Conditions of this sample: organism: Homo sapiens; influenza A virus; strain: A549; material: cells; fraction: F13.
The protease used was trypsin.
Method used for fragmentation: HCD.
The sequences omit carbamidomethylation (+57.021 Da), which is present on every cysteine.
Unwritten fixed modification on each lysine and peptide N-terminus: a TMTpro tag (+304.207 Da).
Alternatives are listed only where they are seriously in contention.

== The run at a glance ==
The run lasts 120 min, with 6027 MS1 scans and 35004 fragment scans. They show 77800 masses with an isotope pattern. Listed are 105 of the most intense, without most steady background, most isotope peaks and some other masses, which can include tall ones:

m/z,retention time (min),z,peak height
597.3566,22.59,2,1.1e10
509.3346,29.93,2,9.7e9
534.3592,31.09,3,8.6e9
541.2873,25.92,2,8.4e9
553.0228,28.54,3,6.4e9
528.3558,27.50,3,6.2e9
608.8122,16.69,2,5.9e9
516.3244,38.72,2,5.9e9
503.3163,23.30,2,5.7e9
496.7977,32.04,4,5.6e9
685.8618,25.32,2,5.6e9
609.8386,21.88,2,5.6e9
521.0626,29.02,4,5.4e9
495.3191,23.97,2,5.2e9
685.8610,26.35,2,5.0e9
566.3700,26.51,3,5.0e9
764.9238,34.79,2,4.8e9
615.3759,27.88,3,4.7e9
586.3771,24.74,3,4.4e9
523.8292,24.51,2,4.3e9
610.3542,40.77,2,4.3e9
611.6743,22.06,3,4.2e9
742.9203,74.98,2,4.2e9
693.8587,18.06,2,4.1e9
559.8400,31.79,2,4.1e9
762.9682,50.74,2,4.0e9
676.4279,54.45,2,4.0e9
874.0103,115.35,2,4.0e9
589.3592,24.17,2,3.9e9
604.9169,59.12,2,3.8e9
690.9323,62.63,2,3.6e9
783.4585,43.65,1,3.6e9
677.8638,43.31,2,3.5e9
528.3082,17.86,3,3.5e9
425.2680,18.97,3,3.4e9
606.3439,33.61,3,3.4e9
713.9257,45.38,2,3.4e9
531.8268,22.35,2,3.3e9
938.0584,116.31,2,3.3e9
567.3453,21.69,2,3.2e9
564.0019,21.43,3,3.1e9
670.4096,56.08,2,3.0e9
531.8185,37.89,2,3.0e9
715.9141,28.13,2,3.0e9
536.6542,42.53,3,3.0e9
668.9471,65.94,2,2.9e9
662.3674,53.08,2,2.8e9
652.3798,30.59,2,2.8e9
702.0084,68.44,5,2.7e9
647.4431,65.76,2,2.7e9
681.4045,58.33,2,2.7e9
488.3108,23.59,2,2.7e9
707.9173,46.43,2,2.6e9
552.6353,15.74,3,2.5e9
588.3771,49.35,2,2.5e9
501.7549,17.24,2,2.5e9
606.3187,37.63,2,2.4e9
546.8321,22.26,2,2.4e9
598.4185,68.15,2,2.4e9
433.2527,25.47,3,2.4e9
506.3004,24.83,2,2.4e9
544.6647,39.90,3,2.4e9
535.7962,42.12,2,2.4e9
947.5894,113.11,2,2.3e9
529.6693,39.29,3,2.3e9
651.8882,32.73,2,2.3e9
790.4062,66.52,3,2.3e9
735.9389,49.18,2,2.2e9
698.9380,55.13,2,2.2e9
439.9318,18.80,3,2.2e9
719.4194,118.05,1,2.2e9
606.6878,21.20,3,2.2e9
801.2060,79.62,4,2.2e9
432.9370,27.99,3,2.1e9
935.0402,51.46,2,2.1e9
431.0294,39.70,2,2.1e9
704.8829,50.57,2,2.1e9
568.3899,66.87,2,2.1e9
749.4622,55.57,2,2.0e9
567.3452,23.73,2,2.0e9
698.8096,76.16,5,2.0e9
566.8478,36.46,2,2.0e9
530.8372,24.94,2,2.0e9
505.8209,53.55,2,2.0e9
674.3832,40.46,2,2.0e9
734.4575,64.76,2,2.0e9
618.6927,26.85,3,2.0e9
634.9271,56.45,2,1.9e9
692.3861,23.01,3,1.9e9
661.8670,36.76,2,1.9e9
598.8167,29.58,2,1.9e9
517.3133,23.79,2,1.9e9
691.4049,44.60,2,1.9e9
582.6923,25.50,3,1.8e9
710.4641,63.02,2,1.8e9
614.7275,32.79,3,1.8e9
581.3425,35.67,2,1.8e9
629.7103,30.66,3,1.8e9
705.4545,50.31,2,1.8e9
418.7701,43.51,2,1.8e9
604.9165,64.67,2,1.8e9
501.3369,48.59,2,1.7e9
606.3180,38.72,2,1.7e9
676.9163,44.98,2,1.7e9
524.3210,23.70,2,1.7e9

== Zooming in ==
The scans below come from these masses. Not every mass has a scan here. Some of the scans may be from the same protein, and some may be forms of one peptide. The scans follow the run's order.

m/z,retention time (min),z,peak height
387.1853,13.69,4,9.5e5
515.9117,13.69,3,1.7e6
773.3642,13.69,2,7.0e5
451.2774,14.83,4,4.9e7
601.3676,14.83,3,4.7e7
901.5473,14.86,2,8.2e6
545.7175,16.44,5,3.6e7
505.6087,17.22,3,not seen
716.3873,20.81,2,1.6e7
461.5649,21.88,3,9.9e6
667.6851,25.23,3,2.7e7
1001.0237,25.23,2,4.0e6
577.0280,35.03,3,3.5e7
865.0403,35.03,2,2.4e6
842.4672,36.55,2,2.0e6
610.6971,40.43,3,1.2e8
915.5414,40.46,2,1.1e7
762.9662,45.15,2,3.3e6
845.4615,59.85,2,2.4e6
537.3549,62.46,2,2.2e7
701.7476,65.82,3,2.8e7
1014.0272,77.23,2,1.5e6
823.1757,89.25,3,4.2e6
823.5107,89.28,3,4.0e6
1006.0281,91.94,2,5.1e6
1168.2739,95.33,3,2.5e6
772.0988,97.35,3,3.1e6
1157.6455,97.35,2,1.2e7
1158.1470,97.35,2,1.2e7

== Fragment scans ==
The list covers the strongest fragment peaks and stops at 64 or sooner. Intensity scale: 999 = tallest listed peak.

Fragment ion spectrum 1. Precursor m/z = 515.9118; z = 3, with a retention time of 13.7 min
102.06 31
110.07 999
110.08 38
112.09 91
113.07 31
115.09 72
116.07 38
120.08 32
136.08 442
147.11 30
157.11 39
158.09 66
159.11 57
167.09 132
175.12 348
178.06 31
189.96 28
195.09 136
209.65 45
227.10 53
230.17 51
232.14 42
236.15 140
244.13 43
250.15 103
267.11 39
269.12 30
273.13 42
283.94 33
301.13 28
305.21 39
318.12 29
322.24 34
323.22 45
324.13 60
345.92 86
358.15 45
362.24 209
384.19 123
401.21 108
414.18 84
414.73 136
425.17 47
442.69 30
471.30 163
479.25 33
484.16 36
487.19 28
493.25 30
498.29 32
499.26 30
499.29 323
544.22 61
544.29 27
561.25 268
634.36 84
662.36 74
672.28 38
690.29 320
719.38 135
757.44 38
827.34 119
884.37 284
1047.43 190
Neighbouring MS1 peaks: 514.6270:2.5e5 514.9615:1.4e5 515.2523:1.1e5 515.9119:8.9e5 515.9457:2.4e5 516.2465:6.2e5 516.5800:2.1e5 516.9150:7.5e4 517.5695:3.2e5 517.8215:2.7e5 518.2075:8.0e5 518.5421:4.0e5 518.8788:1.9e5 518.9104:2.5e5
Possible peptides: {"GHYGHECPER": "99%"}
Fragment annotation:
102.06 31 immonium E
110.07 999 immonium H
110.08 38 ?
112.09 91 immonium R-NH3
113.07 31 ?
115.09 72 ?
116.07 38 ?
120.08 32 ?
136.08 442 immonium Y
147.11 30 ?
157.11 39 y1-H2O
158.09 66 y1-NH3
159.11 57 ?
167.09 132 internal GH-CO
175.12 348 y1
178.06 31 ?
189.96 28 ?
195.09 136 internal GH
209.65 45 ?
227.10 53 internal PE
230.17 51 ?
232.14 42 ?
236.15 140 ?
244.13 43 ?
250.15 103 b2²⁺
267.11 39 internal HE
269.12 30 ?
273.13 42 internal HY-CO
283.94 33 ?
301.13 28 internal HY
305.21 39 intact tag
318.12 29 ?
322.24 34 ?
323.22 45 ?
324.13 60 internal GHE
345.92 86 ?
358.15 45 internal HYG
362.24 209 b1
384.19 123 y3-NH3
401.21 108 y3
414.18 84 y6²⁺
414.73 136 ?
425.17 47 ?
442.69 30 y7²⁺
471.30 163 a2
479.25 33 ?
484.16 36 internal GHEC
487.19 28 internal YGHE
493.25 30 b6²⁺
498.29 32 ?
499.26 30 ?
499.29 323 b2
544.22 61 y4-NH3
544.29 27 ?
561.25 268 y4
634.36 84 a3
662.36 74 b3
672.28 38 y5-H2O
690.29 320 y5
719.38 135 b4
757.44 38 ?
827.34 119 y6
884.37 284 y7
1047.43 190 y8

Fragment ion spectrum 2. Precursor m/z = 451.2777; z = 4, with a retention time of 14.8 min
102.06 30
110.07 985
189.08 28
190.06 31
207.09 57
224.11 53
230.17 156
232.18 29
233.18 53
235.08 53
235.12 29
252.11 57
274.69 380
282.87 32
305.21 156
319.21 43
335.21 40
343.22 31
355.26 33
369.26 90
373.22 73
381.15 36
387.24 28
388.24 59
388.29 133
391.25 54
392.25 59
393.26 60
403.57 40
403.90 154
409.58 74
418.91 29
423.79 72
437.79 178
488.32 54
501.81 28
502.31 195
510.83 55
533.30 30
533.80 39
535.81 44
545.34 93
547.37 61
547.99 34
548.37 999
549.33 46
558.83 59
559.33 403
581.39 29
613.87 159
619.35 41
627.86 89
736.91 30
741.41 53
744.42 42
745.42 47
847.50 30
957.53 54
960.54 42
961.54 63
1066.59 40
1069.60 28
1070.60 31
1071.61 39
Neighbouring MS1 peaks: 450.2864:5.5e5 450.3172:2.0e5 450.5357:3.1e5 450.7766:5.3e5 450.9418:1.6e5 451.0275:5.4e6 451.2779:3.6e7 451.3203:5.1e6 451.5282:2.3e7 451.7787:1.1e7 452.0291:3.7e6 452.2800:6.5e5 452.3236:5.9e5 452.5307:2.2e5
Possible peptides: {"KHENHPK": "95%"}
Fragment annotation:
102.06 30 immonium E
110.07 985 immonium H
189.08 28 ?
190.06 31 ?
207.09 57 ?
224.11 53 internal NH-CO
230.17 156 ?
232.18 29 ?
233.18 53 ?
235.08 53 ?
235.12 29 internal HP
252.11 57 internal NH
274.69 380 y2²⁺
282.87 32 ?
305.21 156 intact tag
319.21 43 ?
335.21 40 b3³⁺
343.22 31 y3²⁺
355.26 33 ?
369.26 90 b1²⁺
373.22 73 b4³⁺
381.15 36 internal HEN
387.24 28 ?
388.24 59 ?
388.29 133 ?
391.25 54 ?
392.25 59 ?
393.26 60 ?
403.57 40 ?
403.90 154 ?
409.58 74 ?
418.91 29 b5³⁺
423.79 72 ?
437.79 178 b2²⁺
488.32 54 ?
501.81 28 ?
502.31 195 b3²⁺
510.83 55 ?
533.30 30 y6²⁺
533.80 39 y6²⁺ iso1
535.81 44 ?
545.34 93 ?
547.37 61 ?
547.99 34 ?
548.37 999 y2
549.33 46 ?
558.83 59 ?
559.33 403 b4²⁺
581.39 29 ?
613.87 159 ?
619.35 41 b5-NH3²⁺
627.86 89 b5²⁺
736.91 30 ?
741.41 53 ?
744.42 42 ?
745.42 47 ?
847.50 30 ?
957.53 54 ?
960.54 42 ?
961.54 63 ?
1066.59 40 ?
1069.60 28 ?
1070.60 31 ?
1071.61 39 ?

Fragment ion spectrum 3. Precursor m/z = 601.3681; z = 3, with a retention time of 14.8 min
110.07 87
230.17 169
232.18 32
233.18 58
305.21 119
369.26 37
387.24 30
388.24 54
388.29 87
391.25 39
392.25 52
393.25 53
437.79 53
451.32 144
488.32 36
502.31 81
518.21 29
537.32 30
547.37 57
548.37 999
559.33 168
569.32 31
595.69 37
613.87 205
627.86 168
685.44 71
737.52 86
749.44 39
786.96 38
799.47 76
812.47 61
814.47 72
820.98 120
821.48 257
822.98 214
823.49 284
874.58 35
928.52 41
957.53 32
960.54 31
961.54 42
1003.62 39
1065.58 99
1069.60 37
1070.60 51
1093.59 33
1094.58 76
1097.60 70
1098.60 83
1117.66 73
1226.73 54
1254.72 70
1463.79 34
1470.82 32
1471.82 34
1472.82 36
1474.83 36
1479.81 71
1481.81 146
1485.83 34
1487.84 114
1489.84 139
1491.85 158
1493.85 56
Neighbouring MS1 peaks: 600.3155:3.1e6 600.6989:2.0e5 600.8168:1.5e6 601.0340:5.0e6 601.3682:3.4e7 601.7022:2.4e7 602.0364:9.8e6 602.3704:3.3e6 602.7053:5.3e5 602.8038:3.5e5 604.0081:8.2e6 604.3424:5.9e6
Same neutral mass as scan 2, in a different charge state and at about the same time. Shared peaks include scan 2's b1²⁺, b2²⁺, b3²⁺, b4²⁺, b5²⁺ and y2.
Possible peptides: {"KHENHPK": "99%"}
Fragment annotation:
110.07 87 immonium H
230.17 169 ?
232.18 32 ?
233.18 58 ?
305.21 119 intact tag
369.26 37 b1²⁺
387.24 30 ?
388.24 54 ?
388.29 87 ?
391.25 39 ?
392.25 52 ?
393.25 53 ?
437.79 53 b2²⁺
451.32 144 y1
488.32 36 ?
502.31 81 b3²⁺
518.21 29 internal HENH
537.32 30 ?
547.37 57 ?
548.37 999 y2
559.33 168 b4²⁺
569.32 31 ?
595.69 37 precursor-NH3³⁺
613.87 205 ?
627.86 168 b5²⁺
685.44 71 y3
737.52 86 b1
749.44 39 ?
786.96 38 ?
799.47 76 y4
812.47 61 ?
814.47 72 ?
820.98 120 ?
821.48 257 ?
822.98 214 ?
823.49 284 ?
874.58 35 b2
928.52 41 y5
957.53 32 ?
960.54 31 ?
961.54 42 ?
1003.62 39 b3
1065.58 99 y6
1069.60 37 ?
1070.60 51 ?
1093.59 33 ?
1094.58 76 ?
1097.60 70 ?
1098.60 83 ?
1117.66 73 b4
1226.73 54 a5
1254.72 70 b5
1463.79 34 ?
1470.82 32 ?
1471.82 34 ?
1472.82 36 ?
1474.83 36 ?
1479.81 71 ?
1481.81 146 ?
1485.83 34 ?
1487.84 114 ?
1489.84 139 ?
1491.85 158 ?
1493.85 56 ?

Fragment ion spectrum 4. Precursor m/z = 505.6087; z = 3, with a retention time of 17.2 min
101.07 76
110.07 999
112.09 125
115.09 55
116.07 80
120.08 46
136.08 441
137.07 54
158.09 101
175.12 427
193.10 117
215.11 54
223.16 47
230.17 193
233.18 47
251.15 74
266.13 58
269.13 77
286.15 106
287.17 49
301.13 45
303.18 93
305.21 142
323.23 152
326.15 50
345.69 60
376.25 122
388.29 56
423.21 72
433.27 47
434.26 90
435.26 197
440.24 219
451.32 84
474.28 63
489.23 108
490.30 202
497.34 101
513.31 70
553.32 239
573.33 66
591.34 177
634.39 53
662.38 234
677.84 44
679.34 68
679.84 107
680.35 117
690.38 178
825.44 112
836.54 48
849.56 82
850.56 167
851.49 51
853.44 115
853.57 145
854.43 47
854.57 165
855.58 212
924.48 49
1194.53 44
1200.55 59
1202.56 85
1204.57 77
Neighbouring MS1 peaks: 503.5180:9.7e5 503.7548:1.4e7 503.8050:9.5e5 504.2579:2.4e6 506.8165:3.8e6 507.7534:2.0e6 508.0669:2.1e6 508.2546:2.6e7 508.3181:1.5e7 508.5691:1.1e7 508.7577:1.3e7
Possible peptides: {"ANTAYHLHQR": "99%"}
Fragment annotation:
101.07 76 immonium Q
110.07 999 immonium H
112.09 125 immonium R-NH3
115.09 55 ?
116.07 80 ?
120.08 46 ?
136.08 441 immonium Y
137.07 54 ?
158.09 101 y1-NH3
175.12 427 y1
193.10 117 ?
215.11 54 ?
223.16 47 internal HL-CO
230.17 193 ?
233.18 47 ?
251.15 74 internal HL
266.13 58 internal HQ
269.13 77 ?
286.15 106 y2-NH3
287.17 49 ?
301.13 45 internal YH
303.18 93 y2
305.21 142 intact tag
323.23 152 ?
326.15 50 ?
345.69 60 y5²⁺
376.25 122 b1
388.29 56 ?
423.21 72 y3-NH3
433.27 47 ?
434.26 90 ?
435.26 197 ?
440.24 219 y3
451.32 84 ?
474.28 63 ?
489.23 108 ?
490.30 202 b2
497.34 101 ?
513.31 70 ?
553.32 239 y4
573.33 66 b3-H2O
591.34 177 b3
634.39 53 a4
662.38 234 b4
677.84 44 ?
679.34 68 ?
679.84 107 ?
680.35 117 ?
690.38 178 y5
825.44 112 b5
836.54 48 ?
849.56 82 ?
850.56 167 ?
851.49 51 ?
853.44 115 y6
853.57 145 ?
854.43 47 ?
854.57 165 ?
855.58 212 ?
924.48 49 y7
1194.53 44 ?
1200.55 59 ?
1202.56 85 ?
1204.57 77 ?

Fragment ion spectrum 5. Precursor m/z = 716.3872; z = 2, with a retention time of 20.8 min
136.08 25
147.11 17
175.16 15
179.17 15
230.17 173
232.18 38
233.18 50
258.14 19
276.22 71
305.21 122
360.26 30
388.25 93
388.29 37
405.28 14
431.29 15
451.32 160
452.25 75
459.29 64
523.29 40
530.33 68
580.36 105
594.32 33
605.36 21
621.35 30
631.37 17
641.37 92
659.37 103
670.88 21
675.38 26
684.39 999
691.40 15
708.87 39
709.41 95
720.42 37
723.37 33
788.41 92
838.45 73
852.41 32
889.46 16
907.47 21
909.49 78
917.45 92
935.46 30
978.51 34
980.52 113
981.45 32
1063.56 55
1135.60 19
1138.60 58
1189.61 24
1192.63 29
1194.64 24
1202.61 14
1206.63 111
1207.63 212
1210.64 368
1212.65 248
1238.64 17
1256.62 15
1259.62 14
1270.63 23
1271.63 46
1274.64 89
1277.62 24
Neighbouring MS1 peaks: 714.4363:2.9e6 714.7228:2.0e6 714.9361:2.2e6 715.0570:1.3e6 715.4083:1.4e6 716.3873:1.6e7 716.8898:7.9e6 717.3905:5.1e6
Possible peptides: {"M[+15.9949]AAEEEK": "99%"}
Fragment annotation:
136.08 25 ?
147.11 17 ?
175.16 15 ?
179.17 15 ?
230.17 173 ?
232.18 38 ?
233.18 50 ?
258.14 19 ?
276.22 71 ?
305.21 122 intact tag
360.26 30 ?
388.25 93 ?
388.29 37 ?
405.28 14 ?
431.29 15 ?
451.32 160 y1
452.25 75 b1
459.29 64 b2-CH4SO
523.29 40 b2
530.33 68 b3-CH4SO
580.36 105 y2
594.32 33 b3
605.36 21 ?
621.35 30 ?
631.37 17 ?
641.37 92 ?
659.37 103 b4-CH4SO
670.88 21 ?
675.38 26 ?
684.39 999 precursor-CH4SO²⁺
691.40 15 y3-H2O
708.87 39 ?
709.41 95 y3
720.42 37 ?
723.37 33 b4
788.41 92 b5-CH4SO
838.45 73 y4
852.41 32 b5
889.46 16 ?
907.47 21 ?
909.49 78 y5
917.45 92 b6-CH4SO
935.46 30 ?
978.51 34 ?
980.52 113 y6
981.45 32 b6
1063.56 55 ?
1135.60 19 ?
1138.60 58 ?
1189.61 24 ?
1192.63 29 ?
1194.64 24 ?
1202.61 14 ?
1206.63 111 ?
1207.63 212 ?
1210.64 368 ?
1212.65 248 ?
1238.64 17 ?
1256.62 15 ?
1259.62 14 ?
1270.63 23 ?
1271.63 46 ?
1274.64 89 ?
1277.62 24 ?

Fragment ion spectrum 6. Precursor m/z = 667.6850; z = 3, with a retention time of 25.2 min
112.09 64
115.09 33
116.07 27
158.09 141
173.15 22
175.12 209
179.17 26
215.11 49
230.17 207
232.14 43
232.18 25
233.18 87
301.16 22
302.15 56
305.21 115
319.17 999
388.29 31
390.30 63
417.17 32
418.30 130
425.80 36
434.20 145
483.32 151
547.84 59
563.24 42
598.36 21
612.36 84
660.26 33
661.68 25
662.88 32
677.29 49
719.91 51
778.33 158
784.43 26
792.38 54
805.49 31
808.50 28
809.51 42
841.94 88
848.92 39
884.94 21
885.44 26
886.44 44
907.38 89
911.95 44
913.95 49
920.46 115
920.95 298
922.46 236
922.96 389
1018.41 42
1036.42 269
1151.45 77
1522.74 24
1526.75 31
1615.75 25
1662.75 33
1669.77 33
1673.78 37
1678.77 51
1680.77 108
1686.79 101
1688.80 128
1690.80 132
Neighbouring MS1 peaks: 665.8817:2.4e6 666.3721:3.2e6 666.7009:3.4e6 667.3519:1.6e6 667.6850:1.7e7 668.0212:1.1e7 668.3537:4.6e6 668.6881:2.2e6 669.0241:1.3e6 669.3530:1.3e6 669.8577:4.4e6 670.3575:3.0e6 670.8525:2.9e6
Possible peptides: {"LKDEETNEDSGR": "99%"}
Fragment annotation:
112.09 64 immonium R-NH3
115.09 33 ?
116.07 27 ?
158.09 141 y1-NH3
173.15 22 ?
175.12 209 y1
179.17 26 ?
215.11 49 y2-NH3
230.17 207 ?
232.14 43 y2
232.18 25 ?
233.18 87 ?
301.16 22 y3-H2O
302.15 56 y3-NH3
305.21 115 intact tag
319.17 999 y3
388.29 31 ?
390.30 63 a1
417.17 32 y4-NH3
418.30 130 b1
425.80 36 b2²⁺
434.20 145 y4
483.32 151 b3²⁺
547.84 59 b4²⁺
563.24 42 y5
598.36 21 ?
612.36 84 b5²⁺
660.26 33 y6-NH3
661.68 25 precursor-H2O³⁺
662.88 32 b6²⁺
677.29 49 y6
719.91 51 b7²⁺
778.33 158 y7
784.43 26 b8²⁺
792.38 54 y11²⁺
805.49 31 ?
808.50 28 ?
809.51 42 ?
841.94 88 b9²⁺
848.92 39 ?
884.94 21 ?
885.44 26 ?
886.44 44 ?
907.38 89 y8
911.95 44 ?
913.95 49 ?
920.46 115 ?
920.95 298 ?
922.46 236 ?
922.96 389 ?
1018.41 42 y9-H2O
1036.42 269 y9
1151.45 77 y10
1522.74 24 ?
1526.75 31 ?
1615.75 25 ?
1662.75 33 ?
1669.77 33 ?
1673.78 37 ?
1678.77 51 ?
1680.77 108 ?
1686.79 101 ?
1688.80 128 ?
1690.80 132 ?

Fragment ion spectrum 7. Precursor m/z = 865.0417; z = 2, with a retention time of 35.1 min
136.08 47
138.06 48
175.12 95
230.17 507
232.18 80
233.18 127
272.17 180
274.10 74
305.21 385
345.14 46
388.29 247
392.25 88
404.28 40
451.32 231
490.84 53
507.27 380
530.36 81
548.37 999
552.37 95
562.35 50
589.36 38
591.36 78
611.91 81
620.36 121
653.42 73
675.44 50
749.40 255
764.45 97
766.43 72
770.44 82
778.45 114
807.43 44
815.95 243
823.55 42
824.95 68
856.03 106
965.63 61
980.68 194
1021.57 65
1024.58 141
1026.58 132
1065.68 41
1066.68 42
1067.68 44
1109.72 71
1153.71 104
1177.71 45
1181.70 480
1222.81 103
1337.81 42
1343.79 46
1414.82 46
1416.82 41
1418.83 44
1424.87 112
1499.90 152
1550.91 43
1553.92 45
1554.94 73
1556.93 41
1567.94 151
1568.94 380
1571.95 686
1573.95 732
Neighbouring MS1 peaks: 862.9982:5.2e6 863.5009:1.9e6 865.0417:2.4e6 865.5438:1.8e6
Possible peptides: {"SDIEKPK": "99%"}
Fragment annotation:
136.08 47 ?
138.06 48 ?
175.12 95 ?
230.17 507 ?
232.18 80 ?
233.18 127 ?
272.17 180 ?
274.10 74 ?
305.21 385 intact tag
345.14 46 ?
388.29 247 ?
392.25 88 b1
404.28 40 ?
451.32 231 y1
490.84 53 ?
507.27 380 b2
530.36 81 y2-H2O
548.37 999 y2
552.37 95 ?
562.35 50 ?
589.36 38 ?
591.36 78 b5²⁺
611.91 81 y5²⁺
620.36 121 b3
653.42 73 ?
675.44 50 internal IEK
749.40 255 b4
764.45 97 ?
766.43 72 ?
770.44 82 ?
778.45 114 ?
807.43 44 ?
815.95 243 ?
823.55 42 ?
824.95 68 ?
856.03 106 precursor-H2O²⁺
965.63 61 ?
980.68 194 y3
1021.57 65 ?
1024.58 141 ?
1026.58 132 ?
1065.68 41 ?
1066.68 42 ?
1067.68 44 ?
1109.72 71 y4
1153.71 104 a5
1177.71 45 ?
1181.70 480 b5
1222.81 103 y5
1337.81 42 ?
1343.79 46 ?
1414.82 46 ?
1416.82 41 ?
1418.83 44 ?
1424.87 112 ?
1499.90 152 ?
1550.91 43 ?
1553.92 45 ?
1554.94 73 ?
1556.93 41 ?
1567.94 151 ?
1568.94 380 ?
1571.95 686 ?
1573.95 732 ?

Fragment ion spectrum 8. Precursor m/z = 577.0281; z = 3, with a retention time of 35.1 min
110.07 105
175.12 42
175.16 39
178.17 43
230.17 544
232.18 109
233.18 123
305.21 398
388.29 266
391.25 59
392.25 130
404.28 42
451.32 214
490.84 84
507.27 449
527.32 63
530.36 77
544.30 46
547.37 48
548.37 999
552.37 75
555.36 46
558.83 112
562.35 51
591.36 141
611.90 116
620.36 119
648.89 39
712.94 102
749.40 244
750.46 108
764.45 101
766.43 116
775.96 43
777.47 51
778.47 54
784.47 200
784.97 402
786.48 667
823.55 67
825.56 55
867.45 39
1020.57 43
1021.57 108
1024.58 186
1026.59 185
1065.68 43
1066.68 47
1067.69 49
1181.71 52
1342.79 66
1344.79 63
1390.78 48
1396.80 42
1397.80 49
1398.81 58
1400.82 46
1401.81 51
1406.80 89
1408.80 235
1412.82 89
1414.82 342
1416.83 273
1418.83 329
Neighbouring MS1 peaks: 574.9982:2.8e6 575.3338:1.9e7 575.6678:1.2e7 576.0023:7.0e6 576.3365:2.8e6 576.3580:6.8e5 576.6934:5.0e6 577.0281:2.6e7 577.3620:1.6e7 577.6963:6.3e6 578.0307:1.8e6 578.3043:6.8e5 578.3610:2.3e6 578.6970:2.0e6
The same neutral mass as scan 7, at another charge and at about the same time. Shared peaks include scan 7's b2, b3, b4, b5, b5²⁺, y1, y2 and y5²⁺.
Possible peptides: {"SDIEKPK": "99%"}
Fragment annotation:
110.07 105 ?
175.12 42 ?
175.16 39 ?
178.17 43 ?
230.17 544 ?
232.18 109 ?
233.18 123 ?
305.21 398 intact tag
388.29 266 ?
391.25 59 ?
392.25 130 b1
404.28 42 ?
451.32 214 y1
490.84 84 y3²⁺
507.27 449 b2
527.32 63 ?
530.36 77 y2-H2O
544.30 46 ?
547.37 48 ?
548.37 999 y2
552.37 75 ?
555.36 46 y4²⁺
558.83 112 ?
562.35 51 ?
591.36 141 b5²⁺
611.90 116 y5²⁺
620.36 119 b3
648.89 39 ?
712.94 102 ?
749.40 244 b4
750.46 108 ?
764.45 101 ?
766.43 116 ?
775.96 43 ?
777.47 51 ?
778.47 54 ?
784.47 200 ?
784.97 402 ?
786.48 667 ?
823.55 67 ?
825.56 55 ?
867.45 39 ?
1020.57 43 ?
1021.57 108 ?
1024.58 186 ?
1026.59 185 ?
1065.68 43 ?
1066.68 47 ?
1067.69 49 ?
1181.71 52 b5
1342.79 66 ?
1344.79 63 ?
1390.78 48 ?
1396.80 42 ?
1397.80 49 ?
1398.81 58 ?
1400.82 46 ?
1401.81 51 ?
1406.80 89 ?
1408.80 235 ?
1412.82 89 ?
1414.82 342 ?
1416.83 273 ?
1418.83 329 ?

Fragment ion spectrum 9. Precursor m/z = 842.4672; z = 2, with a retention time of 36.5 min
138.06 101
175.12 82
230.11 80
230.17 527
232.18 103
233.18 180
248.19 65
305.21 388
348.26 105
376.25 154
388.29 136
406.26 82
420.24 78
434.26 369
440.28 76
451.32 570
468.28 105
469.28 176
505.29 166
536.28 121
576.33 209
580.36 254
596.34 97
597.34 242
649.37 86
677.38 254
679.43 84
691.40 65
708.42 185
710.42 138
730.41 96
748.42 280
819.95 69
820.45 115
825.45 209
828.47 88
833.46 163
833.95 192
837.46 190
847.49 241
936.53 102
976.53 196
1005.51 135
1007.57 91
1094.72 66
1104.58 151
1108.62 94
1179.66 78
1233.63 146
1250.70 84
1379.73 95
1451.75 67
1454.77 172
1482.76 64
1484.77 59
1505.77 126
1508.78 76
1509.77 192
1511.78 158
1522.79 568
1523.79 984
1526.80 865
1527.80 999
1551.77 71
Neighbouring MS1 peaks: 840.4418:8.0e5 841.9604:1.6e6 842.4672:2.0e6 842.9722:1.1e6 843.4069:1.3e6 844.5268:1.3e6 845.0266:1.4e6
Possible peptides: {"EAATAVEQEK": "90%", "ACINNQVEK": "5%"}
Fragment annotation under the best match:
138.06 101 ?
175.12 82 ?
230.11 80 ?
230.17 527 ?
232.18 103 ?
233.18 180 ?
248.19 65 ?
305.21 388 intact tag
348.26 105 ?
376.25 154 ?
388.29 136 ?
406.26 82 a1
420.24 78 ?
434.26 369 b1
440.28 76 ?
451.32 570 y1
468.28 105 ?
469.28 176 ?
505.29 166 b2
536.28 121 ?
576.33 209 b3
580.36 254 y2
596.34 97 ?
597.34 242 ?
649.37 86 ?
677.38 254 b4
679.43 84 ?
691.40 65 y3-NH3
708.42 185 y3
710.42 138 ?
730.41 96 b5-H2O
748.42 280 b5
819.95 69 ?
820.45 115 ?
825.45 209 ?
828.47 88 ?
833.46 163 ?
833.95 192 precursor-NH3²⁺
837.46 190 y4
847.49 241 b6
936.53 102 y5
976.53 196 b7
1005.51 135 ?
1007.57 91 y6
1094.72 66 ?
1104.58 151 b8
1108.62 94 y7
1179.66 78 y8
1233.63 146 b9
1250.70 84 y9
1379.73 95 ?
1451.75 67 ?
1454.77 172 ?
1482.76 64 ?
1484.77 59 ?
1505.77 126 ?
1508.78 76 ?
1509.77 192 ?
1511.78 158 ?
1522.79 568 ?
1523.79 984 ?
1526.80 865 ?
1527.80 999 ?
1551.77 71 ?

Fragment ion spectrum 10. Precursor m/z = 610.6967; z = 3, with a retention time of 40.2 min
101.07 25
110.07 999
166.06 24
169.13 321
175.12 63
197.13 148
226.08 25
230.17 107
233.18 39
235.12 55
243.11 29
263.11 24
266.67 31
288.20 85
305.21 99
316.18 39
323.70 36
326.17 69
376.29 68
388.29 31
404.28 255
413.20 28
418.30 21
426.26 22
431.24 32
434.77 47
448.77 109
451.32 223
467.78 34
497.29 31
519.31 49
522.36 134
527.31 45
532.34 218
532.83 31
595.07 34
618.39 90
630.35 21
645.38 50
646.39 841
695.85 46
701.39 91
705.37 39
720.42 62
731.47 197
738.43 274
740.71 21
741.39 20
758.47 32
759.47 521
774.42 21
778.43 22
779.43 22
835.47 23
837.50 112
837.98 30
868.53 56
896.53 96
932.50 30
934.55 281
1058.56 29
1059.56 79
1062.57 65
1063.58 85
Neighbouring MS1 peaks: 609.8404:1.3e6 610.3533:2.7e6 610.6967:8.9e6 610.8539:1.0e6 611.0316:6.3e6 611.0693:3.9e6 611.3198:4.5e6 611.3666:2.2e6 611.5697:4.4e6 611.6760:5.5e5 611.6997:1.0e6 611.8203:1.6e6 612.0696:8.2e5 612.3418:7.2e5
Possible peptides: {"VQNIHPVESAK": "99%"}
Fragment annotation:
101.07 25 immonium Q
110.07 999 immonium H
166.06 24 ?
169.13 321 internal PV-CO
175.12 63 ?
197.13 148 internal PV
226.08 25 ?
230.17 107 ?
233.18 39 ?
235.12 55 internal HP
243.11 29 internal QN
263.11 24 ?
266.67 31 ?
288.20 85 ?
305.21 99 intact tag
316.18 39 ?
323.70 36 ?
326.17 69 internal PVE
376.29 68 a1
388.29 31 ?
404.28 255 b1
413.20 28 internal PVES
418.30 21 ?
426.26 22 ?
431.24 32 ?
434.77 47 ?
448.77 109 b5²⁺
451.32 223 y1
467.78 34 y6²⁺
497.29 31 b6²⁺
519.31 49 ?
522.36 134 y2
527.31 45 y7-H2O²⁺
532.34 218 b2
532.83 31 ?
595.07 34 ?
618.39 90 a3
630.35 21 ?
645.38 50 ?
646.39 841 b3
695.85 46 ?
701.39 91 ?
705.37 39 ?
720.42 62 y4-H2O
731.47 197 a4
738.43 274 y4
740.71 21 ?
741.39 20 ?
758.47 32 ?
759.47 521 b4
774.42 21 ?
778.43 22 ?
779.43 22 ?
835.47 23 ?
837.50 112 y5
837.98 30 ?
868.53 56 a5
896.53 96 b5
932.50 30 ?
934.55 281 y6
1058.56 29 ?
1059.56 79 ?
1062.57 65 ?
1063.58 85 ?

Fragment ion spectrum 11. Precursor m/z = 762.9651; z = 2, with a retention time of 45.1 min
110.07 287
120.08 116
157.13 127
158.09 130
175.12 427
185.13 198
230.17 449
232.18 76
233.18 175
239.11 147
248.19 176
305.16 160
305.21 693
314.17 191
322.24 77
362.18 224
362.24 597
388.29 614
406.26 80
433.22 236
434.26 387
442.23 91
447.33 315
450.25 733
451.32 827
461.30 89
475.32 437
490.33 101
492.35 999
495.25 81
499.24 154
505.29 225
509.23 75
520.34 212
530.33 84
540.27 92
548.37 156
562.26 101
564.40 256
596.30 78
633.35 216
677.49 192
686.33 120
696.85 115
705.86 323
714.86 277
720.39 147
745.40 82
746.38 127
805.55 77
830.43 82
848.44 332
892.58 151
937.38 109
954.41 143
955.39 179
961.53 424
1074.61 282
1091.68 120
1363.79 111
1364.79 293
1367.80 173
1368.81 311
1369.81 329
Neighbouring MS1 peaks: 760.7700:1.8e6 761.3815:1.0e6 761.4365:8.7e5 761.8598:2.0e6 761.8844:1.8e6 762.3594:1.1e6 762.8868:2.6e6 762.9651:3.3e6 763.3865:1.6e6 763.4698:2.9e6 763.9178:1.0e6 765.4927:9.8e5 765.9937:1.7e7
Possible peptides: {"EAQSQLIK": "99%"}
Fragment annotation:
110.07 287 ?
120.08 116 ?
157.13 127 ?
158.09 130 ?
175.12 427 ?
185.13 198 ?
230.17 449 ?
232.18 76 ?
233.18 175 ?
239.11 147 ?
248.19 176 ?
305.16 160 ?
305.21 693 intact tag
314.17 191 ?
322.24 77 ?
362.18 224 ?
362.24 597 ?
388.29 614 ?
406.26 80 a1
433.22 236 ?
434.26 387 b1
442.23 91 ?
447.33 315 ?
450.25 733 ?
451.32 827 y1
461.30 89 ?
475.32 437 ?
490.33 101 ?
492.35 999 ?
495.25 81 ?
499.24 154 ?
505.29 225 b2
509.23 75 ?
520.34 212 ?
530.33 84 ?
540.27 92 ?
548.37 156 ?
562.26 101 ?
564.40 256 y2
596.30 78 ?
633.35 216 b3
677.49 192 y3
686.33 120 ?
696.85 115 ?
705.86 323 ?
714.86 277 ?
720.39 147 b4
745.40 82 ?
746.38 127 ?
805.55 77 y4
830.43 82 b5-H2O
848.44 332 b5
892.58 151 y5
937.38 109 ?
954.41 143 ?
955.39 179 ?
961.53 424 b6
1074.61 282 b7
1091.68 120 y7
1363.79 111 ?
1364.79 293 ?
1367.80 173 ?
1368.81 311 ?
1369.81 329 ?

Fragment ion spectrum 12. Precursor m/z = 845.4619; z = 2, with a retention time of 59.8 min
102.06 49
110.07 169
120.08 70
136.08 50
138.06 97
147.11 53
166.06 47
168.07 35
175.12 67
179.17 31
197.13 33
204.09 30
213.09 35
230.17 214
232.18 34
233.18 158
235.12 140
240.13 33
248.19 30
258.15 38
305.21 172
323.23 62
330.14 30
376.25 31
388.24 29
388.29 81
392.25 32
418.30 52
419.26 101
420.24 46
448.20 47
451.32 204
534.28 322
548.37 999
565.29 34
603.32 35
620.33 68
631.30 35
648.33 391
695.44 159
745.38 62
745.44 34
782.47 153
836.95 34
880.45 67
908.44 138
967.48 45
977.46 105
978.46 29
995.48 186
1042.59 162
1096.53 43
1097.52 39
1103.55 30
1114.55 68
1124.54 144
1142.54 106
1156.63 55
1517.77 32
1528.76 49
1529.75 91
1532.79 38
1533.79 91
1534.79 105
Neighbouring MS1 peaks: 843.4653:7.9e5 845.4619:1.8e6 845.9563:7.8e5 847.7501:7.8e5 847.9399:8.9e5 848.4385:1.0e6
Possible peptides: {"NDNPYSFPK": "99%"}
Fragment annotation:
102.06 49 ?
110.07 169 ?
120.08 70 immonium F
136.08 50 immonium Y
138.06 97 ?
147.11 53 ?
166.06 47 ?
168.07 35 ?
175.12 67 ?
179.17 31 ?
197.13 33 ?
204.09 30 ?
213.09 35 ?
230.17 214 ?
232.18 34 ?
233.18 158 ?
235.12 140 ?
240.13 33 ?
248.19 30 ?
258.15 38 ?
305.21 172 intact tag
323.23 62 ?
330.14 30 ?
376.25 31 ?
388.24 29 ?
388.29 81 ?
392.25 32 ?
418.30 52 ?
419.26 101 b1
420.24 46 ?
448.20 47 ?
451.32 204 y1
534.28 322 b2
548.37 999 y2
565.29 34 ?
603.32 35 ?
620.33 68 a3
631.30 35 b3-NH3
648.33 391 b3
695.44 159 y3
745.38 62 b4
745.44 34 ?
782.47 153 y4
836.95 34 precursor-NH3²⁺
880.45 67 a5
908.44 138 b5
967.48 45 a6
977.46 105 b6-H2O
978.46 29 b6-NH3
995.48 186 b6
1042.59 162 y6
1096.53 43 ?
1097.52 39 ?
1103.55 30 ?
1114.55 68 a7
1124.54 144 b7-H2O
1142.54 106 b7
1156.63 55 y7
1517.77 32 ?
1528.76 49 ?
1529.75 91 ?
1532.79 38 ?
1533.79 91 ?
1534.79 105 ?

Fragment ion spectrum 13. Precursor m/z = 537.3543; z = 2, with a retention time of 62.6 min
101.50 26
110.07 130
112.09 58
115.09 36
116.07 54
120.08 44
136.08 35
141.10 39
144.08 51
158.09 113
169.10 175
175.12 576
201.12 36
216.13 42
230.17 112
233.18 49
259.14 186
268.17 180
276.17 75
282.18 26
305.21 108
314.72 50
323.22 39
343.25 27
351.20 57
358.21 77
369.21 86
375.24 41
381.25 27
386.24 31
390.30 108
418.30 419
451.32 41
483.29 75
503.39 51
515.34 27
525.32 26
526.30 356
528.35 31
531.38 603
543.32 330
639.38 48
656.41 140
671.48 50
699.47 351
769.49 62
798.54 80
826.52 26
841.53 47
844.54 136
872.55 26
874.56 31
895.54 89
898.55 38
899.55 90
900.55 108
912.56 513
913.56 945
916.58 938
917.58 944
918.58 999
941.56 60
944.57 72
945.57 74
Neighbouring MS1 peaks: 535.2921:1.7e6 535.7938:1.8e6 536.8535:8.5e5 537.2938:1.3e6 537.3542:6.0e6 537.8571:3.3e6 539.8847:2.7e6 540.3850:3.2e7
Possible peptides: {"LIPAVTR": "99%"}
Fragment annotation:
101.50 26 ?
110.07 130 ?
112.09 58 immonium R-NH3
115.09 36 ?
116.07 54 ?
120.08 44 ?
136.08 35 ?
141.10 39 ?
144.08 51 ?
158.09 113 y1-NH3
169.10 175 ?
175.12 576 y1
201.12 36 ?
216.13 42 ?
230.17 112 ?
233.18 49 ?
259.14 186 y2-NH3
268.17 180 internal PAV
276.17 75 y2
282.18 26 internal IPA
305.21 108 intact tag
314.72 50 ?
323.22 39 ?
343.25 27 ?
351.20 57 ?
358.21 77 y3-NH3
369.21 86 internal PAVT
375.24 41 y3
381.25 27 internal IPAV
386.24 31 ?
390.30 108 a1
418.30 419 b1
451.32 41 ?
483.29 75 ?
503.39 51 a2
515.34 27 ?
525.32 26 y5-H2O
526.30 356 y5-NH3
528.35 31 precursor-H2O²⁺
531.38 603 b2
543.32 330 y5
639.38 48 y6-NH3
656.41 140 y6
671.48 50 a4
699.47 351 b4
769.49 62 ?
798.54 80 b5
826.52 26 ?
841.53 47 ?
844.54 136 ?
872.55 26 ?
874.56 31 ?
895.54 89 ?
898.55 38 ?
899.55 90 ?
900.55 108 ?
912.56 513 ?
913.56 945 ?
916.58 938 ?
917.58 944 ?
918.58 999 ?
941.56 60 ?
944.57 72 ?
945.57 74 ?

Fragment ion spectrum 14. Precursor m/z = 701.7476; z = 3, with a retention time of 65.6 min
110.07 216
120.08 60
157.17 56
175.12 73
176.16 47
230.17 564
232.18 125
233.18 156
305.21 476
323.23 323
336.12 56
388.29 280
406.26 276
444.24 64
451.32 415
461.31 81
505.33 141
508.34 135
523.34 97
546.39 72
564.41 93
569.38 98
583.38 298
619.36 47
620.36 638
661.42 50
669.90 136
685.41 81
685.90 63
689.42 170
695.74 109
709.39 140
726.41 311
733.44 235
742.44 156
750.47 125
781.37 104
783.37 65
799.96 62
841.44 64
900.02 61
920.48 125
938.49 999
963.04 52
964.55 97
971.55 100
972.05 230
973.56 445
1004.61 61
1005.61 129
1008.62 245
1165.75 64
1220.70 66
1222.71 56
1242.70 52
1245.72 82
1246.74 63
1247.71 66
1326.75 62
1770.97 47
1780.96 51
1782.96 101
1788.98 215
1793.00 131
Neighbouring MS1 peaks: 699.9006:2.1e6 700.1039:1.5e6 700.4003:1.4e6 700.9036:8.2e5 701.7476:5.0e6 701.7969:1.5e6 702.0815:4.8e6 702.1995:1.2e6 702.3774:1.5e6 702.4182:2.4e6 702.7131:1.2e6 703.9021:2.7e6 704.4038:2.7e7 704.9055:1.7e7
Possible peptides: {"TVDLKPDW[+31.9898]GK": "90%"}
Fragment annotation:
110.07 216 ?
120.08 60 ?
157.17 56 ?
175.12 73 ?
176.16 47 ?
230.17 564 ?
232.18 125 ?
233.18 156 ?
305.21 476 intact tag
323.23 323 ?
336.12 56 ?
388.29 280 ?
406.26 276 b1
444.24 64 ?
451.32 415 y1
461.31 81 ?
505.33 141 b2
508.34 135 y2
523.34 97 ?
546.39 72 internal LK
564.41 93 ?
569.38 98 ?
583.38 298 b5²⁺
619.36 47 ?
620.36 638 b3
661.42 50 internal DLK
669.90 136 ?
685.41 81 ?
685.90 63 y6²⁺
689.42 170 b7²⁺
695.74 109 precursor-H2O³⁺
709.39 140 y3-NH3
726.41 311 y3
733.44 235 b4
742.44 156 y7²⁺
750.47 125 ?
781.37 104 ?
783.37 65 ?
799.96 62 y8²⁺
841.44 64 y4
900.02 61 ?
920.48 125 y5-H2O
938.49 999 y5
963.04 52 ?
964.55 97 ?
971.55 100 ?
972.05 230 ?
973.56 445 ?
1004.61 61 ?
1005.61 129 ?
1008.62 245 ?
1165.75 64 b5
1220.70 66 ?
1222.71 56 ?
1242.70 52 ?
1245.72 82 ?
1246.74 63 ?
1247.71 66 ?
1326.75 62 ?
1770.97 47 ?
1780.96 51 ?
1782.96 101 ?
1788.98 215 ?
1793.00 131 ?

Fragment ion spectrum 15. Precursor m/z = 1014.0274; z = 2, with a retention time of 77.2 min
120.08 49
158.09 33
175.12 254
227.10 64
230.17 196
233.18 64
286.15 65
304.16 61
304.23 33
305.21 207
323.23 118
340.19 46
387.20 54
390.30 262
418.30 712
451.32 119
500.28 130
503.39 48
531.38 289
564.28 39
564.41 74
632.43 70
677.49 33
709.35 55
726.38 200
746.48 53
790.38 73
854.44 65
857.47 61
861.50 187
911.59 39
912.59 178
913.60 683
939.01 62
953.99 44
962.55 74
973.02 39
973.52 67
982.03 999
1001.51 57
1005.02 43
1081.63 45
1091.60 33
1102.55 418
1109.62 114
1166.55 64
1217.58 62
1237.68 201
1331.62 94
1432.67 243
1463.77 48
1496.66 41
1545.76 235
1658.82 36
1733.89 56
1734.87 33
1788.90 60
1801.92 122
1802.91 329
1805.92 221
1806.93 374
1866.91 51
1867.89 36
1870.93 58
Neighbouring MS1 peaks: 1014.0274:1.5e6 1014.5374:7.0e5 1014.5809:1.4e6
Possible peptides: {"LITNDTFQPEIM[+15.9949]ER": "99%"}
Fragment annotation:
120.08 49 immonium F
158.09 33 y1-NH3
175.12 254 y1
227.10 64 ?
230.17 196 ?
233.18 64 ?
286.15 65 y2-H2O
304.16 61 y2
304.23 33 ?
305.21 207 intact tag
323.23 118 ?
340.19 46 internal PEI
387.20 54 y3-CH4SO
390.30 262 a1
418.30 712 b1
451.32 119 ?
500.28 130 y4-CH4SO
503.39 48 a2
531.38 289 b2
564.28 39 y4
564.41 74 ?
632.43 70 b3
677.49 33 ?
709.35 55 ?
726.38 200 y6-CH4SO
746.48 53 b4
790.38 73 y6
854.44 65 y7-CH4SO
857.47 61 ?
861.50 187 b5
911.59 39 ?
912.59 178 ?
913.60 683 ?
939.01 62 ?
953.99 44 ?
962.55 74 b6
973.02 39 ?
973.52 67 ?
982.03 999 precursor-CH4SO²⁺
1001.51 57 y8-CH4SO
1005.02 43 precursor-H2O²⁺
1081.63 45 ?
1091.60 33 b7-H2O
1102.55 418 y9-CH4SO
1109.62 114 b7
1166.55 64 y9
1217.58 62 y10-CH4SO
1237.68 201 b8
1331.62 94 y11-CH4SO
1432.67 243 y12-CH4SO
1463.77 48 b10
1496.66 41 y12
1545.76 235 y13-CH4SO
1658.82 36 ?
1733.89 56 ?
1734.87 33 ?
1788.90 60 ?
1801.92 122 ?
1802.91 329 ?
1805.92 221 ?
1806.93 374 ?
1866.91 51 ?
1867.89 36 ?
1870.93 58 ?

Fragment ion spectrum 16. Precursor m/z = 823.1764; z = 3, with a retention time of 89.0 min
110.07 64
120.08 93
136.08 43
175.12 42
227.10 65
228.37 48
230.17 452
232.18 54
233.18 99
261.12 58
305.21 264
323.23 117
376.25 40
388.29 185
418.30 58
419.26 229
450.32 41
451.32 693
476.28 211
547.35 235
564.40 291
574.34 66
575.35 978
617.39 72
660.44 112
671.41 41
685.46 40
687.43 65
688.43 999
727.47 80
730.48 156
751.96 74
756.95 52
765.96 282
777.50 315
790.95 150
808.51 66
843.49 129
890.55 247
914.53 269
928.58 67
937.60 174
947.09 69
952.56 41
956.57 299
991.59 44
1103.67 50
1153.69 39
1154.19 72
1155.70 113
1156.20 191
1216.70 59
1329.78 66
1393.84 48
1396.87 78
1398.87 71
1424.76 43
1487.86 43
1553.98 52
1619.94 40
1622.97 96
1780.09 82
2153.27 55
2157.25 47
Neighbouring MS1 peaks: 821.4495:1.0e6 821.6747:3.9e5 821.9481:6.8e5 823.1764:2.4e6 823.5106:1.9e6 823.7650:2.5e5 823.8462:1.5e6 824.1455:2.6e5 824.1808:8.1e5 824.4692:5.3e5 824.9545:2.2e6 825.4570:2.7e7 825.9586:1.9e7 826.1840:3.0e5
Possible peptides: {"NGVIPEPSKLPYIK": "99%"}
Fragment annotation:
110.07 64 ?
120.08 93 ?
136.08 43 immonium Y
175.12 42 ?
227.10 65 internal PE
228.37 48 ?
230.17 452 ?
232.18 54 ?
233.18 99 ?
261.12 58 internal PY
305.21 264 intact tag
323.23 117 ?
376.25 40 ?
388.29 185 ?
418.30 58 ?
419.26 229 b1
450.32 41 ?
451.32 693 y1
476.28 211 b2
547.35 235 a3
564.40 291 y2
574.34 66 ?
575.35 978 b3
617.39 72 internal PSK
660.44 112 a4
671.41 41 b4-NH3
685.46 40 y6²⁺
687.43 65 ?
688.43 999 b4
727.47 80 y3
730.48 156 internal PSKL
751.96 74 ?
756.95 52 b9-H2O²⁺
765.96 282 b9²⁺
777.50 315 y8²⁺
790.95 150 ?
808.51 66 ?
843.49 129 internal PEPSK
890.55 247 y10²⁺
914.53 269 b6
928.58 67 ?
937.60 174 y5
947.09 69 y11²⁺
952.56 41 b12²⁺
956.57 299 internal PEPSKL
991.59 44 ?
1103.67 50 ?
1153.69 39 ?
1154.19 72 ?
1155.70 113 ?
1156.20 191 ?
1216.70 59 ?
1329.78 66 ?
1393.84 48 ?
1396.87 78 ?
1398.87 71 ?
1424.76 43 ?
1487.86 43 ?
1553.98 52 y8
1619.94 40 ?
1622.97 96 ?
1780.09 82 y10
2153.27 55 ?
2157.25 47 ?

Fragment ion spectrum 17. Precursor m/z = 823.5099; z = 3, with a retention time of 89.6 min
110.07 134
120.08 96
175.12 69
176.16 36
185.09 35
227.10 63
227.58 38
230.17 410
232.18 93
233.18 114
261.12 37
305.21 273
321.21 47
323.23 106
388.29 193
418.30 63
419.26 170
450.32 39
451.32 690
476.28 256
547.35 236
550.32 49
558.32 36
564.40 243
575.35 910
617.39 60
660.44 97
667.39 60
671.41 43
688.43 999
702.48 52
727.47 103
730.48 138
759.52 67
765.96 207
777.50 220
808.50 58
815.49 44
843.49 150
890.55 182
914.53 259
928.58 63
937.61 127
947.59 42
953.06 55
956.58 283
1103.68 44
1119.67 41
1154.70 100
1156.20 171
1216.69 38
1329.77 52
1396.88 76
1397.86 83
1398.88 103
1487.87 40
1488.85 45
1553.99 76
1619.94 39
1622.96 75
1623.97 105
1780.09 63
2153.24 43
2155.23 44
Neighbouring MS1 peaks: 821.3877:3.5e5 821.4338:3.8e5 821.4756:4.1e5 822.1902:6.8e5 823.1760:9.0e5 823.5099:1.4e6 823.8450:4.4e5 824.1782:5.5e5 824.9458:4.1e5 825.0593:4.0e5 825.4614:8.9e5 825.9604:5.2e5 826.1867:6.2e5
Possible peptides: {"NGVIPEPSKLPYIK with an M+1 precursor": "99%"}
Fragment annotation:
110.07 134 ?
120.08 96 ?
175.12 69 ?
176.16 36 ?
185.09 35 internal PS
227.10 63 internal PE
227.58 38 ?
230.17 410 ?
232.18 93 ?
233.18 114 ?
261.12 37 internal PY
305.21 273 intact tag
321.21 47 ?
323.23 106 ?
388.29 193 ?
418.30 63 ?
419.26 170 b1
450.32 39 ?
451.32 690 y1
476.28 256 b2
547.35 236 a3
550.32 49 ?
558.32 36 b3-NH3
564.40 243 y2
575.35 910 b3
617.39 60 internal PSK
660.44 97 a4
667.39 60 ?
671.41 43 b4-NH3
688.43 999 b4
702.48 52 ?
727.47 103 y3
730.48 138 internal PSKL
759.52 67 ?
765.96 207 b9²⁺
777.50 220 y8²⁺
808.50 58 ?
815.49 44 ?
843.49 150 internal PEPSK
890.55 182 y10²⁺
914.53 259 b6
928.58 63 ?
937.61 127 y5
947.59 42 ?
953.06 55 ?
956.58 283 internal PEPSKL
1103.68 44 ?
1119.67 41 ?
1154.70 100 ?
1156.20 171 ?
1216.69 38 ?
1329.77 52 ?
1396.88 76 ?
1397.86 83 ?
1398.88 103 ?
1487.87 40 ?
1488.85 45 ?
1553.99 76 y8
1619.94 39 ?
1622.96 75 ?
1623.97 105 ?
1780.09 63 y10
2153.24 43 ?
2155.23 44 ?

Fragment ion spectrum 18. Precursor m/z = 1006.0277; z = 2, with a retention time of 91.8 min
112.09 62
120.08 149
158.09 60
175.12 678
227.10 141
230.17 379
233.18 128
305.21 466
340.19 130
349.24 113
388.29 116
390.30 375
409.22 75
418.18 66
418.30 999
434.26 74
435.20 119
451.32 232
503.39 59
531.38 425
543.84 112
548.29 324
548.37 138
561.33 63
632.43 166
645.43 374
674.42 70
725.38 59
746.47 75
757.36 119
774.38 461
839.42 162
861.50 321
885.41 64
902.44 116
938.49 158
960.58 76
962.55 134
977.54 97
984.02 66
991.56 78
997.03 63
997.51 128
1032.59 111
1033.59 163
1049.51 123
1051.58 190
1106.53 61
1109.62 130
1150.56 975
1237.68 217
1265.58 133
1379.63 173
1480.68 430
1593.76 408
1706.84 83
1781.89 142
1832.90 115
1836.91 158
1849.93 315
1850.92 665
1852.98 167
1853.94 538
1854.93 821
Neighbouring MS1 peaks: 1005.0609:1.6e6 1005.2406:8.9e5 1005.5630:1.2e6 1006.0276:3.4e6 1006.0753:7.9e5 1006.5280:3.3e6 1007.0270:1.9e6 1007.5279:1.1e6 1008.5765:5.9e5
Relative to scan 15, this peptide measures about 16.00 Da lighter. The peaks in common include scan 15's b2, b3, b4, b5, b6, b7, b8 and y1. Shifted by that mass: that scan's y4 to 548.29, y6 to 774.38, y9 to 1150.56, y12 to 1480.68.
Possible peptides: {"LITNDTFQPEIMER": "99%"}
Fragment annotation:
112.09 62 immonium R-NH3
120.08 149 immonium F
158.09 60 y1-NH3
175.12 678 y1
227.10 141 internal PE
230.17 379 ?
233.18 128 ?
305.21 466 intact tag
340.19 130 internal PEI
349.24 113 ?
388.29 116 ?
390.30 375 a1
409.22 75 ?
418.18 66 y3-NH3
418.30 999 b1
434.26 74 ?
435.20 119 y3
451.32 232 ?
503.39 59 a2
531.38 425 b2
543.84 112 ?
548.29 324 y4
548.37 138 ?
561.33 63 ?
632.43 166 b3
645.43 374 ?
674.42 70 ?
725.38 59 ?
746.47 75 b4
757.36 119 y6-NH3
774.38 461 y6
839.42 162 ?
861.50 321 b5
885.41 64 y7-NH3
902.44 116 y7
938.49 158 ?
960.58 76 ?
962.55 134 b6
977.54 97 ?
984.02 66 ?
991.56 78 ?
997.03 63 precursor-H2O²⁺
997.51 128 precursor-NH3²⁺
1032.59 111 ?
1033.59 163 ?
1049.51 123 y8
1051.58 190 ?
1106.53 61 ?
1109.62 130 b7
1150.56 975 y9
1237.68 217 b8
1265.58 133 y10
1379.63 173 y11
1480.68 430 y12
1593.76 408 y13
1706.84 83 ?
1781.89 142 ?
1832.90 115 ?
1836.91 158 ?
1849.93 315 ?
1850.92 665 ?
1852.98 167 ?
1853.94 538 ?
1854.93 821 ?

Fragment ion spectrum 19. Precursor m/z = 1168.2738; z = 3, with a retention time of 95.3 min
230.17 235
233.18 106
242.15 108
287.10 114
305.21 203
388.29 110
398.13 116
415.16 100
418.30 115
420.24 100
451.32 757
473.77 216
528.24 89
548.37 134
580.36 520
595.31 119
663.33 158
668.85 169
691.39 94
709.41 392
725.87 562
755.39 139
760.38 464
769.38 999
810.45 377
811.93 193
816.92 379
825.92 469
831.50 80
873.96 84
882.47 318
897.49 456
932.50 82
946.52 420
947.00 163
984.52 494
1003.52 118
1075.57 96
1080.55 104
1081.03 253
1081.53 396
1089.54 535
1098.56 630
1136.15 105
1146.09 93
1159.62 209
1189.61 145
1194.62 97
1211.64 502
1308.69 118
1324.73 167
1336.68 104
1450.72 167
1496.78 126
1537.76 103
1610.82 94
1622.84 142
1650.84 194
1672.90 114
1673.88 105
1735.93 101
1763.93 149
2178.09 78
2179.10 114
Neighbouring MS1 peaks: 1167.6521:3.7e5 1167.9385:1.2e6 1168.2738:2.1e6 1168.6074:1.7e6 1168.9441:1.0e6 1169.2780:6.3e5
Possible peptides: {"IRQEDENFNSLLQNGDILNSSTEEK with an M+1 precursor": "99%"}
Fragment annotation:
230.17 235 ?
233.18 106 ?
242.15 108 internal LQ
287.10 114 internal NGD
305.21 203 intact tag
388.29 110 ?
398.13 116 ?
415.16 100 internal QNGD
418.30 115 b1
420.24 100 ?
451.32 757 y1
473.77 216 b5²⁺
528.24 89 ?
548.37 134 ?
580.36 520 y2
595.31 119 b7²⁺
663.33 158 ?
668.85 169 b8²⁺
691.39 94 y3-H2O
709.41 392 y3
725.87 562 b9²⁺
755.39 139 ?
760.38 464 b10-H2O²⁺
769.38 999 b10²⁺
810.45 377 y4
811.93 193 ?
816.92 379 b11-H2O²⁺
825.92 469 b11²⁺
831.50 80 b4
873.96 84 b12-NH3²⁺
882.47 318 b12²⁺
897.49 456 y5
932.50 82 ?
946.52 420 b5
947.00 163 ?
984.52 494 y6
1003.52 118 b14²⁺
1075.57 96 b6
1080.55 104 y7-H2O
1081.03 253 b16-NH3²⁺
1081.53 396 y7-NH3
1089.54 535 b16²⁺
1098.56 630 y7
1136.15 105 ?
1146.09 93 b17²⁺
1159.62 209 ?
1189.61 145 b7
1194.62 97 y8-NH3
1211.64 502 y8
1308.69 118 a8
1324.73 167 y9
1336.68 104 b8
1450.72 167 b9
1496.78 126 y11
1537.76 103 b10
1610.82 94 y12
1622.84 142 a11
1650.84 194 b11
1672.90 114 ?
1673.88 105 ?
1735.93 101 a12
1763.93 149 b12
2178.09 78 b16
2179.10 114 b16 iso1

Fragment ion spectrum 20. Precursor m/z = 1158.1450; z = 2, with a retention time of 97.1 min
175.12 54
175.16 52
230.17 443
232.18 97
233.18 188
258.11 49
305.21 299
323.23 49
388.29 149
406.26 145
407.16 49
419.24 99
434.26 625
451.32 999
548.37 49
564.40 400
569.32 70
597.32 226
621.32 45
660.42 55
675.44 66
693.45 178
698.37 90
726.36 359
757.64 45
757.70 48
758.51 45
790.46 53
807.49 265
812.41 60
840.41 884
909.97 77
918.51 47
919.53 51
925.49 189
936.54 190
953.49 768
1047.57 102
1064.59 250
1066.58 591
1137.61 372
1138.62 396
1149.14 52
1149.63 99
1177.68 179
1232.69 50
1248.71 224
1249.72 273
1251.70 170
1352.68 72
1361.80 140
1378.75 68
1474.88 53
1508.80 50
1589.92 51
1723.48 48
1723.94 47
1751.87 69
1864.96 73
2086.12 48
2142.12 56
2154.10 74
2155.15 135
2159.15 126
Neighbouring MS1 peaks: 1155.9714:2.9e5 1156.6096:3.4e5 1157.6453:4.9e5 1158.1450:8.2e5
Possible peptides: {"EYENIIALQENELK with an M+1 precursor": "99%"}
Fragment annotation:
175.12 54 ?
175.16 52 ?
230.17 443 ?
232.18 97 ?
233.18 188 ?
258.11 49 internal QE
305.21 299 intact tag
323.23 49 ?
388.29 149 ?
406.26 145 a1
407.16 49 internal YEN
419.24 99 ?
434.26 625 b1
451.32 999 y1
548.37 49 ?
564.40 400 y2
569.32 70 a2
597.32 226 b2
621.32 45 ?
660.42 55 ?
675.44 66 y3-H2O
693.45 178 y3
698.37 90 a3
726.36 359 b3
757.64 45 ?
757.70 48 ?
758.51 45 ?
790.46 53 y4-NH3
807.49 265 y4
812.41 60 a4
840.41 884 b4
909.97 77 ?
918.51 47 y5-H2O
919.53 51 ?
925.49 189 a5
936.54 190 y5
953.49 768 b5
1047.57 102 y6-NH3
1064.59 250 y6
1066.58 591 b6
1137.61 372 b7
1138.62 396 b7 iso1
1149.14 52 precursor-NH3²⁺
1149.63 99 ?
1177.68 179 y7
1232.69 50 b8-H2O
1248.71 224 y8
1249.72 273 y8 iso1
1251.70 170 ?
1352.68 72 ?
1361.80 140 y9
1378.75 68 b9
1474.88 53 y10
1508.80 50 ?
1589.92 51 ?
1723.48 48 ?
1723.94 47 ?
1751.87 69 ?
1864.96 73 ?
2086.12 48 ?
2142.12 56 ?
2154.10 74 ?
2155.15 135 ?
2159.15 126 ?

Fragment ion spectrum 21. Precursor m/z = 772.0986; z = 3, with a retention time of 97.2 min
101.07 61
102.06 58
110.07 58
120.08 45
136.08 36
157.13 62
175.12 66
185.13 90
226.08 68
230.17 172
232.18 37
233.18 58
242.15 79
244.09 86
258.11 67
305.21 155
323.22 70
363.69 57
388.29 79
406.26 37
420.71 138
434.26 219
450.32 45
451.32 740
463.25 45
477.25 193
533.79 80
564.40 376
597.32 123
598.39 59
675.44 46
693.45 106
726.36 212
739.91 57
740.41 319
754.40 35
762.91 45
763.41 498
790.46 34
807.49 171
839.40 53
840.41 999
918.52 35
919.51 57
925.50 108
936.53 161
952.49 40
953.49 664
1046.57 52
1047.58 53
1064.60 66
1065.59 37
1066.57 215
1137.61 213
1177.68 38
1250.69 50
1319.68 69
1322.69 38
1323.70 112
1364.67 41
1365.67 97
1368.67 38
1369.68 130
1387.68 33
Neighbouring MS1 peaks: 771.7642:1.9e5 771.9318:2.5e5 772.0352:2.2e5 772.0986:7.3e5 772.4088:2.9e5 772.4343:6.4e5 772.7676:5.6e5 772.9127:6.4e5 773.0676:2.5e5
Possible peptides: {"EYENIIALQENELK": "99%"}
Fragment annotation:
101.07 61 immonium Q
102.06 58 immonium E
110.07 58 ?
120.08 45 ?
136.08 36 immonium Y
157.13 62 internal IA-CO
175.12 66 ?
185.13 90 internal IA
226.08 68 internal EN-H2O
230.17 172 ?
232.18 37 ?
233.18 58 ?
242.15 79 internal LQ
244.09 86 internal EN
258.11 67 internal QE
305.21 155 intact tag
323.22 70 ?
363.69 57 ?
388.29 79 ?
406.26 37 a1
420.71 138 ?
434.26 219 b1
450.32 45 ?
451.32 740 y1
463.25 45 ?
477.25 193 ?
533.79 80 ?
564.40 376 y2
597.32 123 b2
598.39 59 ?
675.44 46 y3-H2O
693.45 106 y3
726.36 212 b3
739.91 57 ?
740.41 319 ?
754.40 35 ?
762.91 45 ?
763.41 498 ?
790.46 34 y4-NH3
807.49 171 y4
839.40 53 ?
840.41 999 b4
918.52 35 y5-H2O
919.51 57 y5-NH3
925.50 108 a5
936.53 161 y5
952.49 40 ?
953.49 664 b5
1046.57 52 ?
1047.58 53 ?
1064.60 66 y6
1065.59 37 ?
1066.57 215 b6
1137.61 213 b7
1177.68 38 y7
1250.69 50 b8
1319.68 69 ?
1322.69 38 ?
1323.70 112 ?
1364.67 41 ?
1365.67 97 ?
1368.67 38 ?
1369.68 130 ?
1387.68 33 ?

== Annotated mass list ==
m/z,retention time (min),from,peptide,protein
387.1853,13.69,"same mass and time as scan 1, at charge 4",GHYGHECPER,ZCCHC7
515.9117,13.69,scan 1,GHYGHECPER,ZCCHC7
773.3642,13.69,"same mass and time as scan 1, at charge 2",GHYGHECPER,ZCCHC7
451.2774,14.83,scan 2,KHENHPK,NUCB2
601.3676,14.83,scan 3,KHENHPK,NUCB2
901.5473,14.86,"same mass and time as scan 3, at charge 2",KHENHPK,NUCB2
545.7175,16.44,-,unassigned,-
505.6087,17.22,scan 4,ANTAYHLHQR,ERBIN
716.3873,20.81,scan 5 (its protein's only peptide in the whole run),M[+15.9949]AAEEEK,ADSL (rests on one peptide)
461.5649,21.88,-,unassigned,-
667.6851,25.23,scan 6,LKDEETNEDSGR,ERBIN
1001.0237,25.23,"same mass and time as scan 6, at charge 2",LKDEETNEDSGR,ERBIN
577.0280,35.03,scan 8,SDIEKPK,ZCCHC7
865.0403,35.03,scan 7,SDIEKPK,ZCCHC7
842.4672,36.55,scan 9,EAATAVEQEK,-
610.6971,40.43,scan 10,VQNIHPVESAK,NUCB2
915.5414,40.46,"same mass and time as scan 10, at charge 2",VQNIHPVESAK,NUCB2
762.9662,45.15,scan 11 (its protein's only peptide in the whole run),EAQSQLIK,DNAJC3 (rests on one peptide)
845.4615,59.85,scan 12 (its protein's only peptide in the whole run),NDNPYSFPK,GALNT5 (rests on one peptide)
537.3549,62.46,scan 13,LIPAVTR,ERBIN
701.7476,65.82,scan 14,TVDLKPDW[+31.9898]GK,STIP1
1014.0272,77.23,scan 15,LITNDTFQPEIM[+15.9949]ER,ERBIN
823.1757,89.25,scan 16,NGVIPEPSKLPYIK,ZCCHC7
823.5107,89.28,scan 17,NGVIPEPSKLPYIK with an M+1 precursor,ZCCHC7
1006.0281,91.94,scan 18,LITNDTFQPEIMER,ERBIN
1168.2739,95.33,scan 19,IRQEDENFNSLLQNGDILNSSTEEK with an M+1 precursor,ERBIN
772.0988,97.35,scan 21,EYENIIALQENELK,NUCB2
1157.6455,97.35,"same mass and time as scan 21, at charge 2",EYENIIALQENELK,NUCB2
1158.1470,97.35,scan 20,EYENIIALQENELK with an M+1 precursor,NUCB2

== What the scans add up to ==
- Scans 1, 7, 8, 16 and 17: 3 peptides of Zinc finger CCHC domain-containing protein 7 (ZCCHC7, Q8N3Z6). These scans cover residues 135-141, 357-366 and 404-417 of its 543 residues.
- Scans 2, 3, 10, 20 and 21: 3 peptides of Nucleobindin-2 (NUCB2, P80303). These scans cover residues 34-44, 213-219 and 349-362 of its 420 residues.
- Scans 4, 6, 13, 15, 18 and 19: 5 peptides of Erbin (ERBIN, Q96RT1). These scans cover residues 505-516, 695-719, 770-783, 1038-1047 and 1065-1071 of its 1412 residues.